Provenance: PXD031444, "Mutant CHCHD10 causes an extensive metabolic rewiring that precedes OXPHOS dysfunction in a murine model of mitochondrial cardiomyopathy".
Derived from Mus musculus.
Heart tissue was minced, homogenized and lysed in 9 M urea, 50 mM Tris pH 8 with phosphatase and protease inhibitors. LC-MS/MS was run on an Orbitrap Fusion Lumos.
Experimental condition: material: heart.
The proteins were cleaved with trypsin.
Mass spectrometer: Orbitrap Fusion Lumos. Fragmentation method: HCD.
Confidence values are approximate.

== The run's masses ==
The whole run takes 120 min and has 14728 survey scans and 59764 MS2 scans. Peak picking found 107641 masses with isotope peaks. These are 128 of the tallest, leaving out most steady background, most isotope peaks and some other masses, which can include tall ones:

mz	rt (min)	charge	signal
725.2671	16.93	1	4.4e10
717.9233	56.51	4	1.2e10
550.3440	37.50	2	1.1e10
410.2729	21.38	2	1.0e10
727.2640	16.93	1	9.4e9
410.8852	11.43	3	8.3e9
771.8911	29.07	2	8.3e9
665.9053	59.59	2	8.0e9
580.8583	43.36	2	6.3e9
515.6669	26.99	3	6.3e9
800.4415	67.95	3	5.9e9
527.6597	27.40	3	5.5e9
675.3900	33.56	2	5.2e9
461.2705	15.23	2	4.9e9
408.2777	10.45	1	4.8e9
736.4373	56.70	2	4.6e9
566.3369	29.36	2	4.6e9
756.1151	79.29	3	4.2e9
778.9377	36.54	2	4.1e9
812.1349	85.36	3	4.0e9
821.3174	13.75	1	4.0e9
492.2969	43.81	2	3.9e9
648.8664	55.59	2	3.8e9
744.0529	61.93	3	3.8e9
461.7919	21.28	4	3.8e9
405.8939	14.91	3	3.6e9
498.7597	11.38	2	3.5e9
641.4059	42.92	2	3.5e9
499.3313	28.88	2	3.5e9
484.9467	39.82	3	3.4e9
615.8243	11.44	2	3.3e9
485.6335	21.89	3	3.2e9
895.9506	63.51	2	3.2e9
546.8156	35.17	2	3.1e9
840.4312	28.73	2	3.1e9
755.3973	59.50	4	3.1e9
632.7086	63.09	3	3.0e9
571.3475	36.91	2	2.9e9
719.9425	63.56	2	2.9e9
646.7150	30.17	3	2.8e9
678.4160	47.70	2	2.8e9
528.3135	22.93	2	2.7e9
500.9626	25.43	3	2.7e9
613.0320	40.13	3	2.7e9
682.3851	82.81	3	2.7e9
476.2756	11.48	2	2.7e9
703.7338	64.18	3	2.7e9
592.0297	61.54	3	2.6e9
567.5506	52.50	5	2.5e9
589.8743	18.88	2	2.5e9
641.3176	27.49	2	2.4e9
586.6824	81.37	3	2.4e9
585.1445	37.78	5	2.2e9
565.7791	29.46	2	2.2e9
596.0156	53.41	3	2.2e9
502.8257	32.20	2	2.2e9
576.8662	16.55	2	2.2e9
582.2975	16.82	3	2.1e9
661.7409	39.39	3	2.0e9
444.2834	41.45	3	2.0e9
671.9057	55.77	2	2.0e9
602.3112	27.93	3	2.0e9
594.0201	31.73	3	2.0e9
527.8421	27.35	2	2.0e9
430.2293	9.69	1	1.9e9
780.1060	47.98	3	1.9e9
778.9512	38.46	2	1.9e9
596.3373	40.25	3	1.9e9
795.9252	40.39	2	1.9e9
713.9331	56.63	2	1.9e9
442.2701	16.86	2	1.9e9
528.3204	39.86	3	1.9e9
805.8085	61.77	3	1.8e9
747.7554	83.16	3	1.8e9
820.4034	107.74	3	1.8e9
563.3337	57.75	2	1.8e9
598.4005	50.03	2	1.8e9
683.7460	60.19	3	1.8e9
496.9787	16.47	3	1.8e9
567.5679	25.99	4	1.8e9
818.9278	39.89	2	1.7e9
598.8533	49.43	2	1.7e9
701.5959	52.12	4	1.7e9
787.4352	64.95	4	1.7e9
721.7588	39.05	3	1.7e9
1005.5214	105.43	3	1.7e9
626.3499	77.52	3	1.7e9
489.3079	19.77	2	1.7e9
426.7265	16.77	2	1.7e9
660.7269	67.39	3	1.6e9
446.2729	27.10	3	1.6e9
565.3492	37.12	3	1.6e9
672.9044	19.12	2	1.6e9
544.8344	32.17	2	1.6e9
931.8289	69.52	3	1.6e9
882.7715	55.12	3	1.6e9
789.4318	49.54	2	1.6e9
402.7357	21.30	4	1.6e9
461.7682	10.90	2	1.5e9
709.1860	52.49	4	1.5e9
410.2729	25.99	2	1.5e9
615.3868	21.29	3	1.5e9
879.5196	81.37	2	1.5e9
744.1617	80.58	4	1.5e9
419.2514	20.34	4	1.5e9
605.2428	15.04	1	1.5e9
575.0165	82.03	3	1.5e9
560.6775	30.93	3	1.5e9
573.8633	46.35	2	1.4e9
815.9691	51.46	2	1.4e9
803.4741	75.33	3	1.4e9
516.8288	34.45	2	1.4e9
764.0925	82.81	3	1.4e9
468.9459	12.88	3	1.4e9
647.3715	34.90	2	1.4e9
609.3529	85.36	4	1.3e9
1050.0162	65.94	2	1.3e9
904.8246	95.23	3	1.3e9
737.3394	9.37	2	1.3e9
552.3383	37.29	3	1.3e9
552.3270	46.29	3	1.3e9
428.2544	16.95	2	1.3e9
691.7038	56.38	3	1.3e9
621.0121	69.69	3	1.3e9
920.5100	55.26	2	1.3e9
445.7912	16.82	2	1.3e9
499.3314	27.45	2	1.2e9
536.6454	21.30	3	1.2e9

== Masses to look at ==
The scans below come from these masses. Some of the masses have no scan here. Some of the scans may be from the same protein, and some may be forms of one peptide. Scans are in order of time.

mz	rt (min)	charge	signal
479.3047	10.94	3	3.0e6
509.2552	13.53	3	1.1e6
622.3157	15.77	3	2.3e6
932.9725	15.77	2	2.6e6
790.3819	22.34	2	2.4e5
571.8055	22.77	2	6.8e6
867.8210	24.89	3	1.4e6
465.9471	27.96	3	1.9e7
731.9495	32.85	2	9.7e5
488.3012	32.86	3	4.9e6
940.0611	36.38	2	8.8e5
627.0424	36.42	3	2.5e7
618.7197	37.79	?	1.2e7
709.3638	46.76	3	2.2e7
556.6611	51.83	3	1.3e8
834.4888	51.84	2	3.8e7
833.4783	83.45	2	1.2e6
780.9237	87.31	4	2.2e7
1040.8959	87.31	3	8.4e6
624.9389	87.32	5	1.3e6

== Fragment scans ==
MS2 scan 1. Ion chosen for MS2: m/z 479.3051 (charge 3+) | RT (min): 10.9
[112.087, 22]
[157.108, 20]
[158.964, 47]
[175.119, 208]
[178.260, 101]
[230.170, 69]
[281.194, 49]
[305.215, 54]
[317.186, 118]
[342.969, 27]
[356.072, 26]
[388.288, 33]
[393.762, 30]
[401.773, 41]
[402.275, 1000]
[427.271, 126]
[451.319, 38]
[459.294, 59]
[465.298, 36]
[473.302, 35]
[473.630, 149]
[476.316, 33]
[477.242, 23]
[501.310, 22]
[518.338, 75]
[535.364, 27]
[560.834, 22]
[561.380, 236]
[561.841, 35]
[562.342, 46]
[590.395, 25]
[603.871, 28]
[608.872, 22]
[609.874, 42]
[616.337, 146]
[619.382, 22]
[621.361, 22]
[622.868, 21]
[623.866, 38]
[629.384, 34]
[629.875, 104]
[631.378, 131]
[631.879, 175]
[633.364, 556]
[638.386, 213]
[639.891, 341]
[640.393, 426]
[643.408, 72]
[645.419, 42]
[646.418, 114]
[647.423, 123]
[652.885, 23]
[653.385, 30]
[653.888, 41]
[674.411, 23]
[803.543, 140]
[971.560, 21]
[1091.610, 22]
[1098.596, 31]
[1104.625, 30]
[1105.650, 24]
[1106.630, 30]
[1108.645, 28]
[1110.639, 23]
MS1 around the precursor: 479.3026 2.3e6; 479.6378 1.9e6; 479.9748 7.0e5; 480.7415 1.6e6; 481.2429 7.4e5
Ion assignments:
175.119,y1 +R
803.543,y4 +PVK(tmtpro)
402.275,y4 2+
518.338,b2 +(tmtpro)-GR
633.364,b3 +D
317.186,b3 2+
157.108,y1-H2O
590.395,y2-NH3
393.762,y4-NH3 2+
501.310,b2-NH3
616.337,b3-NH3
473.302,precursor-H2O 3+
473.630,precursor-NH3 3+
112.087,imm(R-NH3)
305.215,cleaved tag
Leading candidate: (tmtpro)-GRDPVK(tmtpro)R [leaning]
Protein: Eukaryotic translation initiation factor 4 gamma 1 (Eif4g1, Q6NZJ6), if the peptide is right

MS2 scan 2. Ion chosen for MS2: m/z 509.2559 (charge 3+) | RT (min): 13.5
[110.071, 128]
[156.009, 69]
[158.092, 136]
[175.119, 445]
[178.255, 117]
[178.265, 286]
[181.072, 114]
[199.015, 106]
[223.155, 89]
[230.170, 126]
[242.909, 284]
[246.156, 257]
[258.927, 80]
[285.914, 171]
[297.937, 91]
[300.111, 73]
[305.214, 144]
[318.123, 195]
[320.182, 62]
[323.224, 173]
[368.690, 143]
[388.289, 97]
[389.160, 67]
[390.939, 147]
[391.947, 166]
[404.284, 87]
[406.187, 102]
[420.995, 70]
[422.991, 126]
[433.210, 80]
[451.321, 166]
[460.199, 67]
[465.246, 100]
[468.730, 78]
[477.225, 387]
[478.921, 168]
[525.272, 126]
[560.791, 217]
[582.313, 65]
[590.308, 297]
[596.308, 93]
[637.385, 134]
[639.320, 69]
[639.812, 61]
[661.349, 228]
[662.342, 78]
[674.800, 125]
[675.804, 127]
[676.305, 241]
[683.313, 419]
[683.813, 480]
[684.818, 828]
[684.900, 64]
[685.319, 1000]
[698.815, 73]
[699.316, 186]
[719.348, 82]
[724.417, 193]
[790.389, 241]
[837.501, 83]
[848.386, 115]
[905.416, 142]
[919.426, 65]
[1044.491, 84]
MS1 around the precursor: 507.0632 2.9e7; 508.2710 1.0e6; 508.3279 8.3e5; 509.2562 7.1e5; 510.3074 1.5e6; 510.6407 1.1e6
Ion assignments:
175.119,y1 +R
406.187,y3 +AC(cam)
477.225,y4 +A
590.308,y5 +I
661.349,y6 +A
790.389,y7 +E
905.416,y8 +D
465.246,b1 +(tmtpro)-C(cam)
368.690,b3 2+ +RD
433.210,b4 2+ +E
468.730,b5 2+ +A
525.272,b6 2+ +I
560.791,b7 2+ +A
596.308,b8 2+ +A
158.092,y1-NH3
318.123,y2-NH3
389.160,y3-NH3
460.199,y4-NH3
1044.491,y9-NH3
719.348,b3-NH3
848.386,b4-NH3
919.426,b5-NH3
305.214,cleaved tag
Leading candidate: (tmtpro)-C(cam)RDEAIAAC(cam)R [confident]
Protein: Methionine aminopeptidase 1D, mitochondrial (Metap1d, Q9CPW9)

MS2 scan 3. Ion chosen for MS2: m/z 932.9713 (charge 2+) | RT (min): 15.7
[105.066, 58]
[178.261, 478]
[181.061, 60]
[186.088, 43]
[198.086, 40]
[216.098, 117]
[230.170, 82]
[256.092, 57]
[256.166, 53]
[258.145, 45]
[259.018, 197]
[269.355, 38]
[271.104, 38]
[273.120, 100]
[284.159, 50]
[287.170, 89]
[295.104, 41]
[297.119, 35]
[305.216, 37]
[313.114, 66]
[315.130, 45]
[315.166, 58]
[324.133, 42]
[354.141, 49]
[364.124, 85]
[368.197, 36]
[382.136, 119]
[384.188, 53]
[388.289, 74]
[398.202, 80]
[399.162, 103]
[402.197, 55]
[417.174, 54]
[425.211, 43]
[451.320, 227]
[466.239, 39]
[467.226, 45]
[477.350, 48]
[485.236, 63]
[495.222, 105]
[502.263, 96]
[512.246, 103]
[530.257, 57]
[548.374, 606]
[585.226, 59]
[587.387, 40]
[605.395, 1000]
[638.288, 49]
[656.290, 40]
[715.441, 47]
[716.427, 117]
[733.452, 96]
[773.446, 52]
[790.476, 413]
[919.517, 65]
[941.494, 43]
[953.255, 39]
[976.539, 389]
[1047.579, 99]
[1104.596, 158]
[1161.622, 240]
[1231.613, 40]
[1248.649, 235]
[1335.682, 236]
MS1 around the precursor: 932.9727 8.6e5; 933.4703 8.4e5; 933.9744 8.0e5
Ion assignments:
451.320,y1 +K(tmtpro)
548.374,y2 +P
605.395,y3 +G
733.452,y4 +Q
790.476,y5 +G
919.517,y6 +E
976.539,y7 +G
1047.579,y8 +A
1104.596,y9 +G
1161.622,y10 +G
1248.649,y11 +S
1335.682,y12 +S
216.098,b2 +SQ
273.120,b3 +G
417.174,b5 +SG
530.257,b6 +L
587.387,y3-H2O
715.441,y4-H2O
716.427,y4-NH3
773.446,y5-NH3
1231.613,y11-NH3
198.086,b2-H2O
256.092,b3-NH3
399.162,b5-H2O
512.246,b6-H2O
502.263,a6
186.088,QG internal
258.145,SGL internal
297.119,EGQ-H2O internal
315.130,EGQ internal
315.166,GSGL internal
305.216,cleaved tag
Leading candidate: SQGSGLSSGGAGEGQGPK(tmtpro) [confident]
Protein: Bifunctional glutamate/proline--tRNA ligase (Eprs1, Q8CGC7)

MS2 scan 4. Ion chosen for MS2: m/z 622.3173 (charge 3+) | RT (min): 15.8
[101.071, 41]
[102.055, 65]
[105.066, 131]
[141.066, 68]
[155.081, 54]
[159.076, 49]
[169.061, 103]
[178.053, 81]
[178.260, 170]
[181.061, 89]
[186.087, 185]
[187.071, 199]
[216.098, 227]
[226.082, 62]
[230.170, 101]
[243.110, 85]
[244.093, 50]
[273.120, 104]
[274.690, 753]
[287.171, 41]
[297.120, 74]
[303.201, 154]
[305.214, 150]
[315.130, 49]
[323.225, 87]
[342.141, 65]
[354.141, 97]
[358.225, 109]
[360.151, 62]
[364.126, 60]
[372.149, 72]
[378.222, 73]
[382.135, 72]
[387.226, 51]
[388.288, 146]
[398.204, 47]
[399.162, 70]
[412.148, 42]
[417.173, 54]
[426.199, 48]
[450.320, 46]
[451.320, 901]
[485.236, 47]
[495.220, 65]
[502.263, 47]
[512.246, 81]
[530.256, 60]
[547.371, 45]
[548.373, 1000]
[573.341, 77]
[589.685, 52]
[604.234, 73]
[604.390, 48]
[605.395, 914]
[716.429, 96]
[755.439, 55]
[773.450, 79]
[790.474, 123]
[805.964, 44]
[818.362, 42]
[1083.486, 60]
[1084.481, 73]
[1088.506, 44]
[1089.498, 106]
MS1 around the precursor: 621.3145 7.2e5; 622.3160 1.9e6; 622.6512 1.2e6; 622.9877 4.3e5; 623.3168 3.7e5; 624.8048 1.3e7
The same neutral mass as scan 3, at another charge and at about the same time. Shared peaks include scan 3's b2, b3, b5, b6, y1, y2, y3 and y5.
Ion assignments:
451.320,y1 +K(tmtpro)
548.373,y2 +P
274.690,y2 2+
605.395,y3 +G
303.201,y3 2+
790.474,y5 +GQ
216.098,b2 +SQ
273.120,b3 +G
360.151,b4 +S
417.173,b5 +G
530.256,b6 +L
818.362,b10
716.429,y4-NH3
773.450,y5-NH3
387.226,y5-NH3 2+
342.141,b4-H2O
399.162,b5-H2O
512.246,b6-H2O
502.263,a6
155.081,GP internal
159.076,GE-CO internal
169.061,GE-H2O internal
186.087,QG internal
187.071,GE internal
226.082,GEG-H2O internal
243.110,GQG internal
244.093,GEG internal
297.120,EGQ-H2O internal
315.130,EGQ internal
372.149,GEGQ internal
101.071,imm(Q)
102.055,imm(E)
305.214,cleaved tag
Leading candidate: SQGSGLSSGGAGEGQGPK(tmtpro) [confident]
Protein: Bifunctional glutamate/proline--tRNA ligase (Eprs1, Q8CGC7)

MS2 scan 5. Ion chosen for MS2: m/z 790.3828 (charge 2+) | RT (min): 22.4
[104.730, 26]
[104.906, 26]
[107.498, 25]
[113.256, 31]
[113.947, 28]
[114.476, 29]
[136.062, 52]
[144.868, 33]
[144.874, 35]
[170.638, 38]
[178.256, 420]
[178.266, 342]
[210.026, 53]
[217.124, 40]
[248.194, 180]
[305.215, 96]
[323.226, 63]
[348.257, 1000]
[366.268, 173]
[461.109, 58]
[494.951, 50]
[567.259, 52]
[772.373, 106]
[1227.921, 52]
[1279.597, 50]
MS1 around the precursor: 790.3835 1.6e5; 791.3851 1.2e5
Ion assignments: no ion series assigned
Leading candidate: unidentified

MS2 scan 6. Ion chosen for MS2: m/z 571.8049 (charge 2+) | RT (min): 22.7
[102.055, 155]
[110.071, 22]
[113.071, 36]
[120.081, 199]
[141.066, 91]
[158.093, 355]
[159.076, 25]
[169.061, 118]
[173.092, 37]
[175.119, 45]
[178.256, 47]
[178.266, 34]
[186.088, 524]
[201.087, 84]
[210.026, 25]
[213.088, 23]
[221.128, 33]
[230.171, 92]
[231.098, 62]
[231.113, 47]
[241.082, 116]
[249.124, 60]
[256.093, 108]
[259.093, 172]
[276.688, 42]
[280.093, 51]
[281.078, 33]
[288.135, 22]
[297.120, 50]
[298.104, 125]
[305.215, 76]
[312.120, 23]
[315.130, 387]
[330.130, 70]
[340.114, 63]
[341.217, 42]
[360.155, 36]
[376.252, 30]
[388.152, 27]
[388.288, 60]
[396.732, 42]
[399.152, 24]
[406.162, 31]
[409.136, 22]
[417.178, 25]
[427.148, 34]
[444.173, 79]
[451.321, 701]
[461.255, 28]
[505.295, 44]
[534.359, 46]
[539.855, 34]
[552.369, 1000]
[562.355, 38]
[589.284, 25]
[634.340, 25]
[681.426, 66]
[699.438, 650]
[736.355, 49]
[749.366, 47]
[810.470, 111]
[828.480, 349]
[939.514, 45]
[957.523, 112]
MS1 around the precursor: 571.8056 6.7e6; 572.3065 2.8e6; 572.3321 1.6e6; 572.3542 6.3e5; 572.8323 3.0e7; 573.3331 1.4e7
Ion assignments:
451.321,y1 +K(tmtpro)
552.369,y2 +T
699.438,y3 +F
828.480,y4 +E
957.523,y5 +E
186.088,b2 +NA
315.130,b3 +E
444.173,b4 +E
534.359,y2-H2O
681.426,y3-H2O
810.470,y4-H2O
939.514,y5-H2O
169.061,b2-NH3
297.120,b3-H2O
298.104,b3-NH3
427.148,b4-NH3
158.093,a2
173.092,AE-CO internal
201.087,AE internal
221.128,FT-CO internal
231.098,EE-CO internal
231.113,FT-H2O internal
241.082,EE-H2O internal
249.124,FT internal
259.093,EE internal
312.120,AEE-H2O internal
330.130,AEE internal
388.152,EEF-H2O internal
406.162,EEF internal
102.055,imm(E)
120.081,imm(F)
305.215,cleaved tag
Leading candidate: NAEEFTK(tmtpro) [confident]
Protein: Ubiquitin-conjugating enzyme E2 L3 (Ube2l3, P68037)

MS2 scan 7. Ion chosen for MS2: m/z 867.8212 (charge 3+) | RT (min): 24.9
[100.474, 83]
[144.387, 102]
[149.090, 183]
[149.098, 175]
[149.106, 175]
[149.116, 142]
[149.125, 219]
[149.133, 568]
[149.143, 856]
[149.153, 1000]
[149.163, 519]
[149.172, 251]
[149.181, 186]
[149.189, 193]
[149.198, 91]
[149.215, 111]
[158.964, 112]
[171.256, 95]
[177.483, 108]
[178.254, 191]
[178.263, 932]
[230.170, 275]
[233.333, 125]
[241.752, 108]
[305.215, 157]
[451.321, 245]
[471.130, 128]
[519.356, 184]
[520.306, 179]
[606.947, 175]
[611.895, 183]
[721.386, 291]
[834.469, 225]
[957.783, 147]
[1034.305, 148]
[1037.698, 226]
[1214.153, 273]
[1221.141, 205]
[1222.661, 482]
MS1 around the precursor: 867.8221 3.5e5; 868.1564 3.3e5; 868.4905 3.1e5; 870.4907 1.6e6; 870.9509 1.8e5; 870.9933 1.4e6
Ion assignments:
451.321,y1 +K(tmtpro)
1037.698,y4 +GPK(tmtpro)
519.356,y4 2+
611.895,y6 2+ +GQ
520.306,b2 +(tmtpro)-SQ
721.386,b5 +GSG
834.469,b6 +L
305.215,cleaved tag
Leading candidate: (tmtpro)-SQGSGLSSGGAGEGQGPK(tmtpro)K(tmtpro) [fairly confident]
Protein: Bifunctional glutamate/proline--tRNA ligase (Eprs1, Q8CGC7)

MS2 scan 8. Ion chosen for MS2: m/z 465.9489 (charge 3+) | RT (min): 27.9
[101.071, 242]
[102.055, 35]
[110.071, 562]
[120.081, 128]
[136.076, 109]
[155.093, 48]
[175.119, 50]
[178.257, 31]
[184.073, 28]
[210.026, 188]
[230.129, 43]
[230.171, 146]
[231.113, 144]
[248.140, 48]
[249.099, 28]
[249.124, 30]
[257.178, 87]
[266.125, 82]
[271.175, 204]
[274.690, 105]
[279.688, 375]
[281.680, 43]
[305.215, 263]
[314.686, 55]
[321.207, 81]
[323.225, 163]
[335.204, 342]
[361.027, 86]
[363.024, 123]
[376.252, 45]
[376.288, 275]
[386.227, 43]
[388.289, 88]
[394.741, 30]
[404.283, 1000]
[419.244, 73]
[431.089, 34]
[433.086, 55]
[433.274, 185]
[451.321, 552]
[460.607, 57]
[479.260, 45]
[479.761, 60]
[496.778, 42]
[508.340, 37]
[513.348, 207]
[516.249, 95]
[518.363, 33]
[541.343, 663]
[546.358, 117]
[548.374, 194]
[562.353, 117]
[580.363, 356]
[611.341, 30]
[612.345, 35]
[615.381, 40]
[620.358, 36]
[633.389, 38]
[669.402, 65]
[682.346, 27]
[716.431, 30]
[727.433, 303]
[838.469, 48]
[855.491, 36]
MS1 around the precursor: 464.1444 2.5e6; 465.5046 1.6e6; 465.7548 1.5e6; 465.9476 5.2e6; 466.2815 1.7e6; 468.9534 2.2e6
Ion assignments:
451.321,y1 +K(tmtpro)
508.340,y2 +G
855.491,y5 +SYP
496.778,y6 2+ +H
404.283,b1 +(tmtpro)-V
541.343,b2 +H
271.175,b2 2+
838.469,y5-NH3
419.244,y5-H2O 2+
376.288,a1
513.348,a2
110.071,imm(H)
136.076,imm(Y)
305.215,cleaved tag
Leading candidate: (tmtpro)-VHSYPGK(tmtpro) [tentative]
Protein: Testis-expressed protein 15 (Tex15, F8VPN2), if the peptide is right

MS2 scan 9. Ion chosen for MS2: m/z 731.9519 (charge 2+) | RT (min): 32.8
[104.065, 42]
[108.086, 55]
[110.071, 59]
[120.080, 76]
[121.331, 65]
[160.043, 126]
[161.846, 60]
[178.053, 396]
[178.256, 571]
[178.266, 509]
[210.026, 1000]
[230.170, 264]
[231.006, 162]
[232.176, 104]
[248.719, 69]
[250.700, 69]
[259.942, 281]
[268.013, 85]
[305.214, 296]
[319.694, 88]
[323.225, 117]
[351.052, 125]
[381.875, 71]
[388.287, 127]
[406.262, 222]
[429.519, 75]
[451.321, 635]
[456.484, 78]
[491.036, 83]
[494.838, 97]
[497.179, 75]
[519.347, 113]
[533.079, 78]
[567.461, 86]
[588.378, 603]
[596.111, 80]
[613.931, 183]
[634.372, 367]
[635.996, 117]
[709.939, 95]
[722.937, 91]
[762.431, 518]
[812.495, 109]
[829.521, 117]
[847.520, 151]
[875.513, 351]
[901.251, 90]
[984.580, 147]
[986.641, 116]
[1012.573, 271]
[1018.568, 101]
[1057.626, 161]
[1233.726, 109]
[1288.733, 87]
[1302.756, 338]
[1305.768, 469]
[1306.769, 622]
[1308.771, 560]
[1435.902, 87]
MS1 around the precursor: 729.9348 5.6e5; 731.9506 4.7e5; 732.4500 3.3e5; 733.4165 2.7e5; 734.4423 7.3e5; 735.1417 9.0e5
Ion assignments:
451.321,y1 +K(tmtpro)
588.378,y2 +H
829.521,y4 +QI
1057.626,y6 +ID
406.262,b1 +(tmtpro)-T
519.347,b2 +I
634.372,b3 +D
762.431,b4 +Q
875.513,b5 +I
1012.573,b6 +H
812.495,y4-NH3
847.520,a5
984.580,a6
722.937,precursor-H2O 2+
110.071,imm(H)
305.214,cleaved tag
Leading candidate: (tmtpro)-TIDQIHK(tmtpro) [confident]
Protein: Eukaryotic translation initiation factor 4 gamma 1 (Eif4g1, Q6NZJ6)

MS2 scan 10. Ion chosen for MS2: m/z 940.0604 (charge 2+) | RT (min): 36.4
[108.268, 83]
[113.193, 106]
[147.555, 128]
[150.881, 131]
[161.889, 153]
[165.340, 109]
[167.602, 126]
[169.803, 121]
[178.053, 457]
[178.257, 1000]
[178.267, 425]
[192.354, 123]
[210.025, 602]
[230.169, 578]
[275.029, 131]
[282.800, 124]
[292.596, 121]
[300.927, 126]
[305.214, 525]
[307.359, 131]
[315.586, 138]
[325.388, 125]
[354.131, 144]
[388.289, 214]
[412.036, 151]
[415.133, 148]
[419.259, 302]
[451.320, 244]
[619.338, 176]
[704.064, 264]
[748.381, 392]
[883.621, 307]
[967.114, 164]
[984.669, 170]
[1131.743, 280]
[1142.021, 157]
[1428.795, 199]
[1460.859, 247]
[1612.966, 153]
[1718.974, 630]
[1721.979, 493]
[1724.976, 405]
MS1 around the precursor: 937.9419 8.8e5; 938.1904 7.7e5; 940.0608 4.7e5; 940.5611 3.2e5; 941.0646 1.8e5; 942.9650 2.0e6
Ion assignments:
451.320,y1 +K(tmtpro)
883.621,y2 +K(tmtpro)
984.669,y3 +T
1131.743,y4 +F
1460.859,y7 +AEE
419.259,b1 +(tmtpro)-N
619.338,b3 +AE
748.381,b4 +E
1428.795,b7 +FTK(tmtpro)
305.214,cleaved tag
Leading candidate: (tmtpro)-NAEEFTK(tmtpro)K(tmtpro) [confident]
Protein: Ubiquitin-conjugating enzyme E2 L3 (Ube2l3, P68037)

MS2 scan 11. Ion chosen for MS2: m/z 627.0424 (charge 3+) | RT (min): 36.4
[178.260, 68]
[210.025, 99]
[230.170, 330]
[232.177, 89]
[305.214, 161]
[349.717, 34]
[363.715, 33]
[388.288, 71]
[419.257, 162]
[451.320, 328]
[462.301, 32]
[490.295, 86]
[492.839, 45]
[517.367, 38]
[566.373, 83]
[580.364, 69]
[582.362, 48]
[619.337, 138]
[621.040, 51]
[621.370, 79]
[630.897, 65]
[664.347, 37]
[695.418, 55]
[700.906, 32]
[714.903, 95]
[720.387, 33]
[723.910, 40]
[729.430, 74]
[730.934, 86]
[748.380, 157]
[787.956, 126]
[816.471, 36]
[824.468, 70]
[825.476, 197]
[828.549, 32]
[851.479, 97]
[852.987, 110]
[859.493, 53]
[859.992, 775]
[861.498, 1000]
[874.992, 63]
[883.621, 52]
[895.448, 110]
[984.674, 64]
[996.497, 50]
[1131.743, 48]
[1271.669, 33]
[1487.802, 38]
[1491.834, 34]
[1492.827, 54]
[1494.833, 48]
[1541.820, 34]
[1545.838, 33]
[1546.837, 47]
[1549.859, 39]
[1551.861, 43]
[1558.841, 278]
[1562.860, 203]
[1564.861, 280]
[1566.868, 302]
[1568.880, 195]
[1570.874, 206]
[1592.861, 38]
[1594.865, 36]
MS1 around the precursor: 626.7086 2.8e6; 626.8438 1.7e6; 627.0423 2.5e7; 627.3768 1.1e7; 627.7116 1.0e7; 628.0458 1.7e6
The same neutral mass as scan 10, in a different charge state and at about the same time. Recurring here: that scan's b1, b3, b4, y1, y2, y3 and y4.
Ion assignments:
451.320,y1 +K(tmtpro)
883.621,y2 +K(tmtpro)
984.674,y3 +T
492.839,y3 2+
1131.743,y4 +F
566.373,y4 2+
630.897,y5 2+ +E
695.418,y6 2+ +E
730.934,y7 2+ +A
419.257,b1 +(tmtpro)-N
490.295,b2 +A
619.337,b3 +E
748.380,b4 +E
895.448,b5 +F
996.497,b6 +T
714.903,b7 2+ +K(tmtpro)
462.301,a2
720.387,a4
621.040,precursor-H2O 3+
621.370,precursor-NH3 3+
305.214,cleaved tag
Leading candidate: (tmtpro)-NAEEFTK(tmtpro)K(tmtpro) [confident]
Protein: Ubiquitin-conjugating enzyme E2 L3 (Ube2l3, P68037)

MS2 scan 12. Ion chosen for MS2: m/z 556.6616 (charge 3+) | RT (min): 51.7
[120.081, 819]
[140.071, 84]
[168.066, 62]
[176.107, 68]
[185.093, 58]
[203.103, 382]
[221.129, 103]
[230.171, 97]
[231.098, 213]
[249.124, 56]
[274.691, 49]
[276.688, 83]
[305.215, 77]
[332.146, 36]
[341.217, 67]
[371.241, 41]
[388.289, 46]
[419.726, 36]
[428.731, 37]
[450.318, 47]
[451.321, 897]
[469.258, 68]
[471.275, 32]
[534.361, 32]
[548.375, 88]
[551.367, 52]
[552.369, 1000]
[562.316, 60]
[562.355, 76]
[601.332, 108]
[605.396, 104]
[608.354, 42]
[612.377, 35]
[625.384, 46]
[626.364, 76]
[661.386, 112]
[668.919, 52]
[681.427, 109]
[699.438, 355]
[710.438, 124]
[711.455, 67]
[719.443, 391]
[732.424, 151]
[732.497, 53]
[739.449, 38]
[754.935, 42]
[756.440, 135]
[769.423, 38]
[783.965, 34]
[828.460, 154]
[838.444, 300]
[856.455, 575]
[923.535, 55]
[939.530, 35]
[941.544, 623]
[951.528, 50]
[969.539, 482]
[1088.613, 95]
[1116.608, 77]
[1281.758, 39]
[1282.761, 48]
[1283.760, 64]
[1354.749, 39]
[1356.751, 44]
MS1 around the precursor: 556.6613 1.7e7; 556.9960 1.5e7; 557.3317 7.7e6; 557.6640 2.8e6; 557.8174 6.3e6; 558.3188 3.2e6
Ion assignments:
451.321,y1 +K(tmtpro)
552.369,y2 +T
276.688,y2 2+
699.438,y3 +F
612.377,y8 2+
668.919,y9 2+ +I
719.443,y10 2+ +T
783.965,y11 2+ +E
231.098,b2 +TE
332.146,b3 +T
601.332,b5 +IR
769.423,b7 +PA
856.455,b8 +S
428.731,b8 2+
969.539,b9 +I
1116.608,b10 +F
534.361,y2-H2O
681.427,y3-H2O
341.217,y3-H2O 2+
710.438,y10-H2O 2+
838.444,b8-H2O
419.726,b8-H2O 2+
951.528,b9-H2O
203.103,a2
828.460,a8
941.544,a9
1088.613,a10
221.129,FT-CO internal
249.124,FT internal
371.241,TIR internal
120.081,imm(F)
305.215,cleaved tag
Leading candidate: TETIRPASIFTK(tmtpro) [confident]
Protein: Carnitine O-palmitoyltransferase 2, mitochondrial (Cpt2, P52825)

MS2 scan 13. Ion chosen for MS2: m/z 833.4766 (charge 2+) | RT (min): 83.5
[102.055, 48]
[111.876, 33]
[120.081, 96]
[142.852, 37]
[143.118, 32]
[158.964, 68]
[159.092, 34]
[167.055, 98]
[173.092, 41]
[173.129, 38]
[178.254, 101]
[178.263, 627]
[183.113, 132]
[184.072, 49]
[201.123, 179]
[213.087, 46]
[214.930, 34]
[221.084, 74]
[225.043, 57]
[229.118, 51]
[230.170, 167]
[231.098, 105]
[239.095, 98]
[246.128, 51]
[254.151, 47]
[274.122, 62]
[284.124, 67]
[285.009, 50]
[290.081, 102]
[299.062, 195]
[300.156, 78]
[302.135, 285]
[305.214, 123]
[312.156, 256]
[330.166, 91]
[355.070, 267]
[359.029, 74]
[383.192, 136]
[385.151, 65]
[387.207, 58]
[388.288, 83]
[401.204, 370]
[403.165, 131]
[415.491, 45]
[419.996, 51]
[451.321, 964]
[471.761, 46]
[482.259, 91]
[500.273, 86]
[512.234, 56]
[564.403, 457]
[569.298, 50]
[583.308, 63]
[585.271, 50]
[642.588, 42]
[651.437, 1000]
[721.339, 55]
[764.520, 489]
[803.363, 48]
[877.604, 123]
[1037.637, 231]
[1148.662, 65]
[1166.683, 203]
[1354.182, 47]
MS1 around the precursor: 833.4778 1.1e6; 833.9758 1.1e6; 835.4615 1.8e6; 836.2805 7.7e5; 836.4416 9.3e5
Ion assignments:
451.321,y1 +K(tmtpro)
564.403,y2 +L
651.437,y3 +S
764.520,y4 +L
877.604,y5 +L
1037.637,y6 +C(cam)
1166.683,y7 +E
201.123,b2 +VT
330.166,b3 +E
401.204,b4 +A
500.273,b5 +V
1148.662,y7-H2O
183.113,b2-H2O
312.156,b3-H2O
383.192,b4-H2O
482.259,b5-H2O
173.129,a2
213.087,TE-H2O internal
229.118,VE internal
231.098,TE internal
246.128,C(cam)L-CO internal
274.122,C(cam)L internal
284.124,TEA-H2O internal
290.081,EC(cam) internal
300.156,EAV internal
302.135,TEA internal
387.207,C(cam)LL internal
403.165,EC(cam)L internal
102.055,imm(E)
305.214,cleaved tag
Leading candidate: VTEAVEC(cam)LLSLK(tmtpro) [confident]
Protein: Bifunctional glutamate/proline--tRNA ligase (Eprs1, Q8CGC7)

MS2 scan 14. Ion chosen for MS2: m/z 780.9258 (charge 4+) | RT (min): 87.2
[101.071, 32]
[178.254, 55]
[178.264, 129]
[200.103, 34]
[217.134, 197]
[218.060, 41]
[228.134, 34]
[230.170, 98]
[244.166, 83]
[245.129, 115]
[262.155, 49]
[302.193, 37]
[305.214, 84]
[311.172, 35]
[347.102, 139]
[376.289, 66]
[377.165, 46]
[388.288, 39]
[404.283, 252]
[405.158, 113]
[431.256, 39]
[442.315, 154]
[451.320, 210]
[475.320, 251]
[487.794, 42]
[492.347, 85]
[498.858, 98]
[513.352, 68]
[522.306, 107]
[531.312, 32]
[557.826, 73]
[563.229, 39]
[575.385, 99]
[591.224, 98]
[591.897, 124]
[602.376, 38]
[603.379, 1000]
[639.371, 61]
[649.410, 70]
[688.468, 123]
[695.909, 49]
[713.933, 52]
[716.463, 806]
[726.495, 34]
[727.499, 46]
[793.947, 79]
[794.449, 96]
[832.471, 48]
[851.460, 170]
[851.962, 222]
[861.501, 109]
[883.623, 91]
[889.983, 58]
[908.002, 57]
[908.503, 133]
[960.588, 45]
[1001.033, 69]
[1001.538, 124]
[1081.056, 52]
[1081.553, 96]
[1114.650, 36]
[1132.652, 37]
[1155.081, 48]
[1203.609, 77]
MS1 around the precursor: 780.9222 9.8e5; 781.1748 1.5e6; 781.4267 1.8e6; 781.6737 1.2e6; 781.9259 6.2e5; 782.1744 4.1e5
Ion assignments:
451.320,y1 +K(tmtpro)
883.623,y2 +K(tmtpro)
442.315,y2 2+
498.858,y3 2+ +I
591.897,y4 2+ +W
649.410,y5 2+ +D
713.933,y6 2+ +E
793.947,y7 2+ +C(cam)
851.460,y8 2+ +D
908.002,y9 2+ +I
1001.033,y11 2+ +GE
1081.056,y12 2+ +C(cam)
404.283,b1 +(tmtpro)-V
475.320,b2 +A
603.379,b3 +Q
716.463,b4 +I
960.588,b6 +PF
376.289,a1
575.385,a3
688.468,a4
200.103,AQ internal
217.134,PF-CO internal
218.060,C(cam)G internal
245.129,PF internal
347.102,C(cam)GE internal
405.158,PFC(cam) internal
591.224,PFC(cam)GE internal
101.071,imm(Q)
305.214,cleaved tag
794.449,y7 2+ isotope
851.962,y8 2+ isotope
1001.538,y11 2+ isotope
1081.553,y12 2+ isotope
Leading candidate: (tmtpro)-VAQIPFC(cam)GEIDC(cam)EDWIK(tmtpro)K(tmtpro) [confident]
Protein: Bifunctional glutamate/proline--tRNA ligase (Eprs1, Q8CGC7)

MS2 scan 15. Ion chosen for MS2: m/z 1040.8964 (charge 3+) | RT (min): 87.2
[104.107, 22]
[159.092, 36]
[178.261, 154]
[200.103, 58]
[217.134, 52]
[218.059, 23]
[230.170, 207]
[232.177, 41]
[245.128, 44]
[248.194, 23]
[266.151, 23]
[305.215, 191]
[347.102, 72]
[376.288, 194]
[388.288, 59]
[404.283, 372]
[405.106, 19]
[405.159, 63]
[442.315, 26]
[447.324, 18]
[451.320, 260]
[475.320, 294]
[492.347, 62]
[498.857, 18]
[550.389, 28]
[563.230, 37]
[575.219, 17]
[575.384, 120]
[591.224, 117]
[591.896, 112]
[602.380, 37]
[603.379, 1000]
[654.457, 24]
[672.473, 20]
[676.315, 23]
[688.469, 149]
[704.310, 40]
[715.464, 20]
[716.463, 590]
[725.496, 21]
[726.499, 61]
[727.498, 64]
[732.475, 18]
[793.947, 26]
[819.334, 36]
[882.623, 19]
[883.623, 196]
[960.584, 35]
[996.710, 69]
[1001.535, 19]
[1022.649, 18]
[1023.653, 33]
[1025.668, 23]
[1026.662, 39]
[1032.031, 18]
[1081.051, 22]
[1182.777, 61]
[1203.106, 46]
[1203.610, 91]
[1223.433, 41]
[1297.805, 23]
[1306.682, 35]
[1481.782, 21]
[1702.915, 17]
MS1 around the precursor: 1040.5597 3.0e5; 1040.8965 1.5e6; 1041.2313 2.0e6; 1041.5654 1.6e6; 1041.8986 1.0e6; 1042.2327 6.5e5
Same neutral mass as scan 14, in a different charge state and at about the same time. The peaks in common include scan 14's b6, y1, y2, y2 2+, y3 2+, y4 2+, y7 2+ and y12 2+.
Ion assignments:
451.320,y1 +K(tmtpro)
883.623,y2 +K(tmtpro)
442.315,y2 2+
996.710,y3 +I
498.857,y3 2+
1182.777,y4 +W
591.896,y4 2+
1297.805,y5 +D
793.947,y7 2+ +C(cam)E
1081.051,y12 2+
1203.106,y14 2+ +PF
404.283,b1 +(tmtpro)-V
475.320,b2 +A
603.379,b3 +Q
716.463,b4 +I
960.584,b6 +PF
1306.682,b9 +C(cam)GE
376.288,a1
447.324,a2
575.384,a3
688.469,a4
200.103,AQ internal
217.134,PF-CO internal
218.059,C(cam)G internal
245.128,PF internal
347.102,C(cam)GE internal
405.106,DC(cam)E internal
405.159,PFC(cam) internal
591.224,PFC(cam)GE internal
704.310,PFC(cam)GEI internal
732.475,WIK(tmtpro) internal
159.092,imm(W)
305.215,cleaved tag
1203.610,y14 2+ isotope
Leading candidate: (tmtpro)-VAQIPFC(cam)GEIDC(cam)EDWIK(tmtpro)K(tmtpro) [confident]
Protein: Bifunctional glutamate/proline--tRNA ligase (Eprs1, Q8CGC7)

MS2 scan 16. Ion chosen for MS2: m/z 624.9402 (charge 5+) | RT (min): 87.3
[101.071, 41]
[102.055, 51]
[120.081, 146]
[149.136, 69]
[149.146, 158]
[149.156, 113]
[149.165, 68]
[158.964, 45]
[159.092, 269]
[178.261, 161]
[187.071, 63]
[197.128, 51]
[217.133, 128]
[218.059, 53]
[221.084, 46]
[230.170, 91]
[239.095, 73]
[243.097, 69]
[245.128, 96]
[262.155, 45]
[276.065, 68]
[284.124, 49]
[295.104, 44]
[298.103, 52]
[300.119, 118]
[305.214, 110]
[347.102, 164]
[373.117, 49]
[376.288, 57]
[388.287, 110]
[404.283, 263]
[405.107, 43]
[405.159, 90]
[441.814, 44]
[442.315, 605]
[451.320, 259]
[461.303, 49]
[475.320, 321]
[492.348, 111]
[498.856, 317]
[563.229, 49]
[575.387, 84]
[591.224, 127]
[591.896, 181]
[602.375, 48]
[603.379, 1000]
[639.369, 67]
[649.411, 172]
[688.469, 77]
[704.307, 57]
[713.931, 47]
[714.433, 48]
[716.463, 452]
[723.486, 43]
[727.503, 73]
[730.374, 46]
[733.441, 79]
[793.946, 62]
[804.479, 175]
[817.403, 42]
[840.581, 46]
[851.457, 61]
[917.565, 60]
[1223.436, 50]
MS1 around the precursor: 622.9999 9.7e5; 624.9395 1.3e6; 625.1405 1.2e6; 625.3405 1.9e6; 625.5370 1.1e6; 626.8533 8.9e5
Same neutral mass as scan 15, in a different charge state and at about the same time. The peaks in common include scan 15's b2, b3, b4, y1, y2 2+, y3 2+, y4 2+ and y7 2+.
Ion assignments:
451.320,y1 +K(tmtpro)
442.315,y2 2+ +K(tmtpro)
498.856,y3 2+ +I
591.896,y4 2+ +W
649.411,y5 2+ +D
713.931,y6 2+ +E
793.946,y7 2+ +C(cam)
851.457,y8 2+ +D
404.283,b1 +(tmtpro)-V
475.320,b2 +A
603.379,b3 +Q
716.463,b4 +I
376.288,a1
575.387,a3
688.469,a4
187.071,GE internal
217.133,PF-CO internal
218.059,C(cam)G internal
245.128,PF internal
276.065,DC(cam) internal
347.102,C(cam)GE internal
405.107,DC(cam)E internal
405.159,PFC(cam) internal
591.224,PFC(cam)GE internal
704.307,PFC(cam)GEI internal
101.071,imm(Q)
102.055,imm(E)
120.081,imm(F)
159.092,imm(W)
305.214,cleaved tag
714.433,y6 2+ isotope
Leading candidate: (tmtpro)-VAQIPFC(cam)GEIDC(cam)EDWIK(tmtpro)K(tmtpro) [confident]
Protein: Bifunctional glutamate/proline--tRNA ligase (Eprs1, Q8CGC7)

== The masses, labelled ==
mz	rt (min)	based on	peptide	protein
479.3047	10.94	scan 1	(tmtpro)-GRDPVK(tmtpro)R (uncertain)	Eif4g1, if the peptide is right
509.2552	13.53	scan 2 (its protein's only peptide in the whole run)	(tmtpro)-C(cam)RDEAIAAC(cam)R	Metap1d (rests on one peptide)
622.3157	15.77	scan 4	SQGSGLSSGGAGEGQGPK(tmtpro)	Eprs1
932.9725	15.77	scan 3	SQGSGLSSGGAGEGQGPK(tmtpro)	Eprs1
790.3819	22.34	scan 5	unassigned	-
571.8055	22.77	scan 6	NAEEFTK(tmtpro)	Ube2l3
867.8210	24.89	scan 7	(tmtpro)-SQGSGLSSGGAGEGQGPK(tmtpro)K(tmtpro)	Eprs1
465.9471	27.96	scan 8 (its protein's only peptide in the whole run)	(tmtpro)-VHSYPGK(tmtpro) (only a guess)	Tex15, if the peptide is right (rests on one peptide)
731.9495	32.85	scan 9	(tmtpro)-TIDQIHK(tmtpro)	Eif4g1
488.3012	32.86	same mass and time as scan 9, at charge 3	(tmtpro)-TIDQIHK(tmtpro)	Eif4g1
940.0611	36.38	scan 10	(tmtpro)-NAEEFTK(tmtpro)K(tmtpro)	Ube2l3
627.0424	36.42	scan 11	(tmtpro)-NAEEFTK(tmtpro)K(tmtpro)	Ube2l3
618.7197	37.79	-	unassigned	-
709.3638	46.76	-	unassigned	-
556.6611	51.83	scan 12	TETIRPASIFTK(tmtpro)	Cpt2
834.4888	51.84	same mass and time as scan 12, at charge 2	TETIRPASIFTK(tmtpro)	Cpt2
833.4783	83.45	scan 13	VTEAVEC(cam)LLSLK(tmtpro)	Eprs1
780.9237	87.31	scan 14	(tmtpro)-VAQIPFC(cam)GEIDC(cam)EDWIK(tmtpro)K(tmtpro)	Eprs1
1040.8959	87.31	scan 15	(tmtpro)-VAQIPFC(cam)GEIDC(cam)EDWIK(tmtpro)K(tmtpro)	Eprs1
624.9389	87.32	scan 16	(tmtpro)-VAQIPFC(cam)GEIDC(cam)EDWIK(tmtpro)K(tmtpro)	Eprs1

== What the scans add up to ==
- Scans 3, 4, 7, 13, 14, 15 and 16: 4 peptides of Bifunctional glutamate/proline--tRNA ligase (Eprs1, Q8CGC7). These scans cover residues 850-861, 992-1010 and 1442-1459 of its 1512 residues.
- Scans 6, 10 and 11: 2 peptides of Ubiquitin-conjugating enzyme E2 L3 (Ube2l3, P68037). These scans cover residues 139-146 of its 154 residues.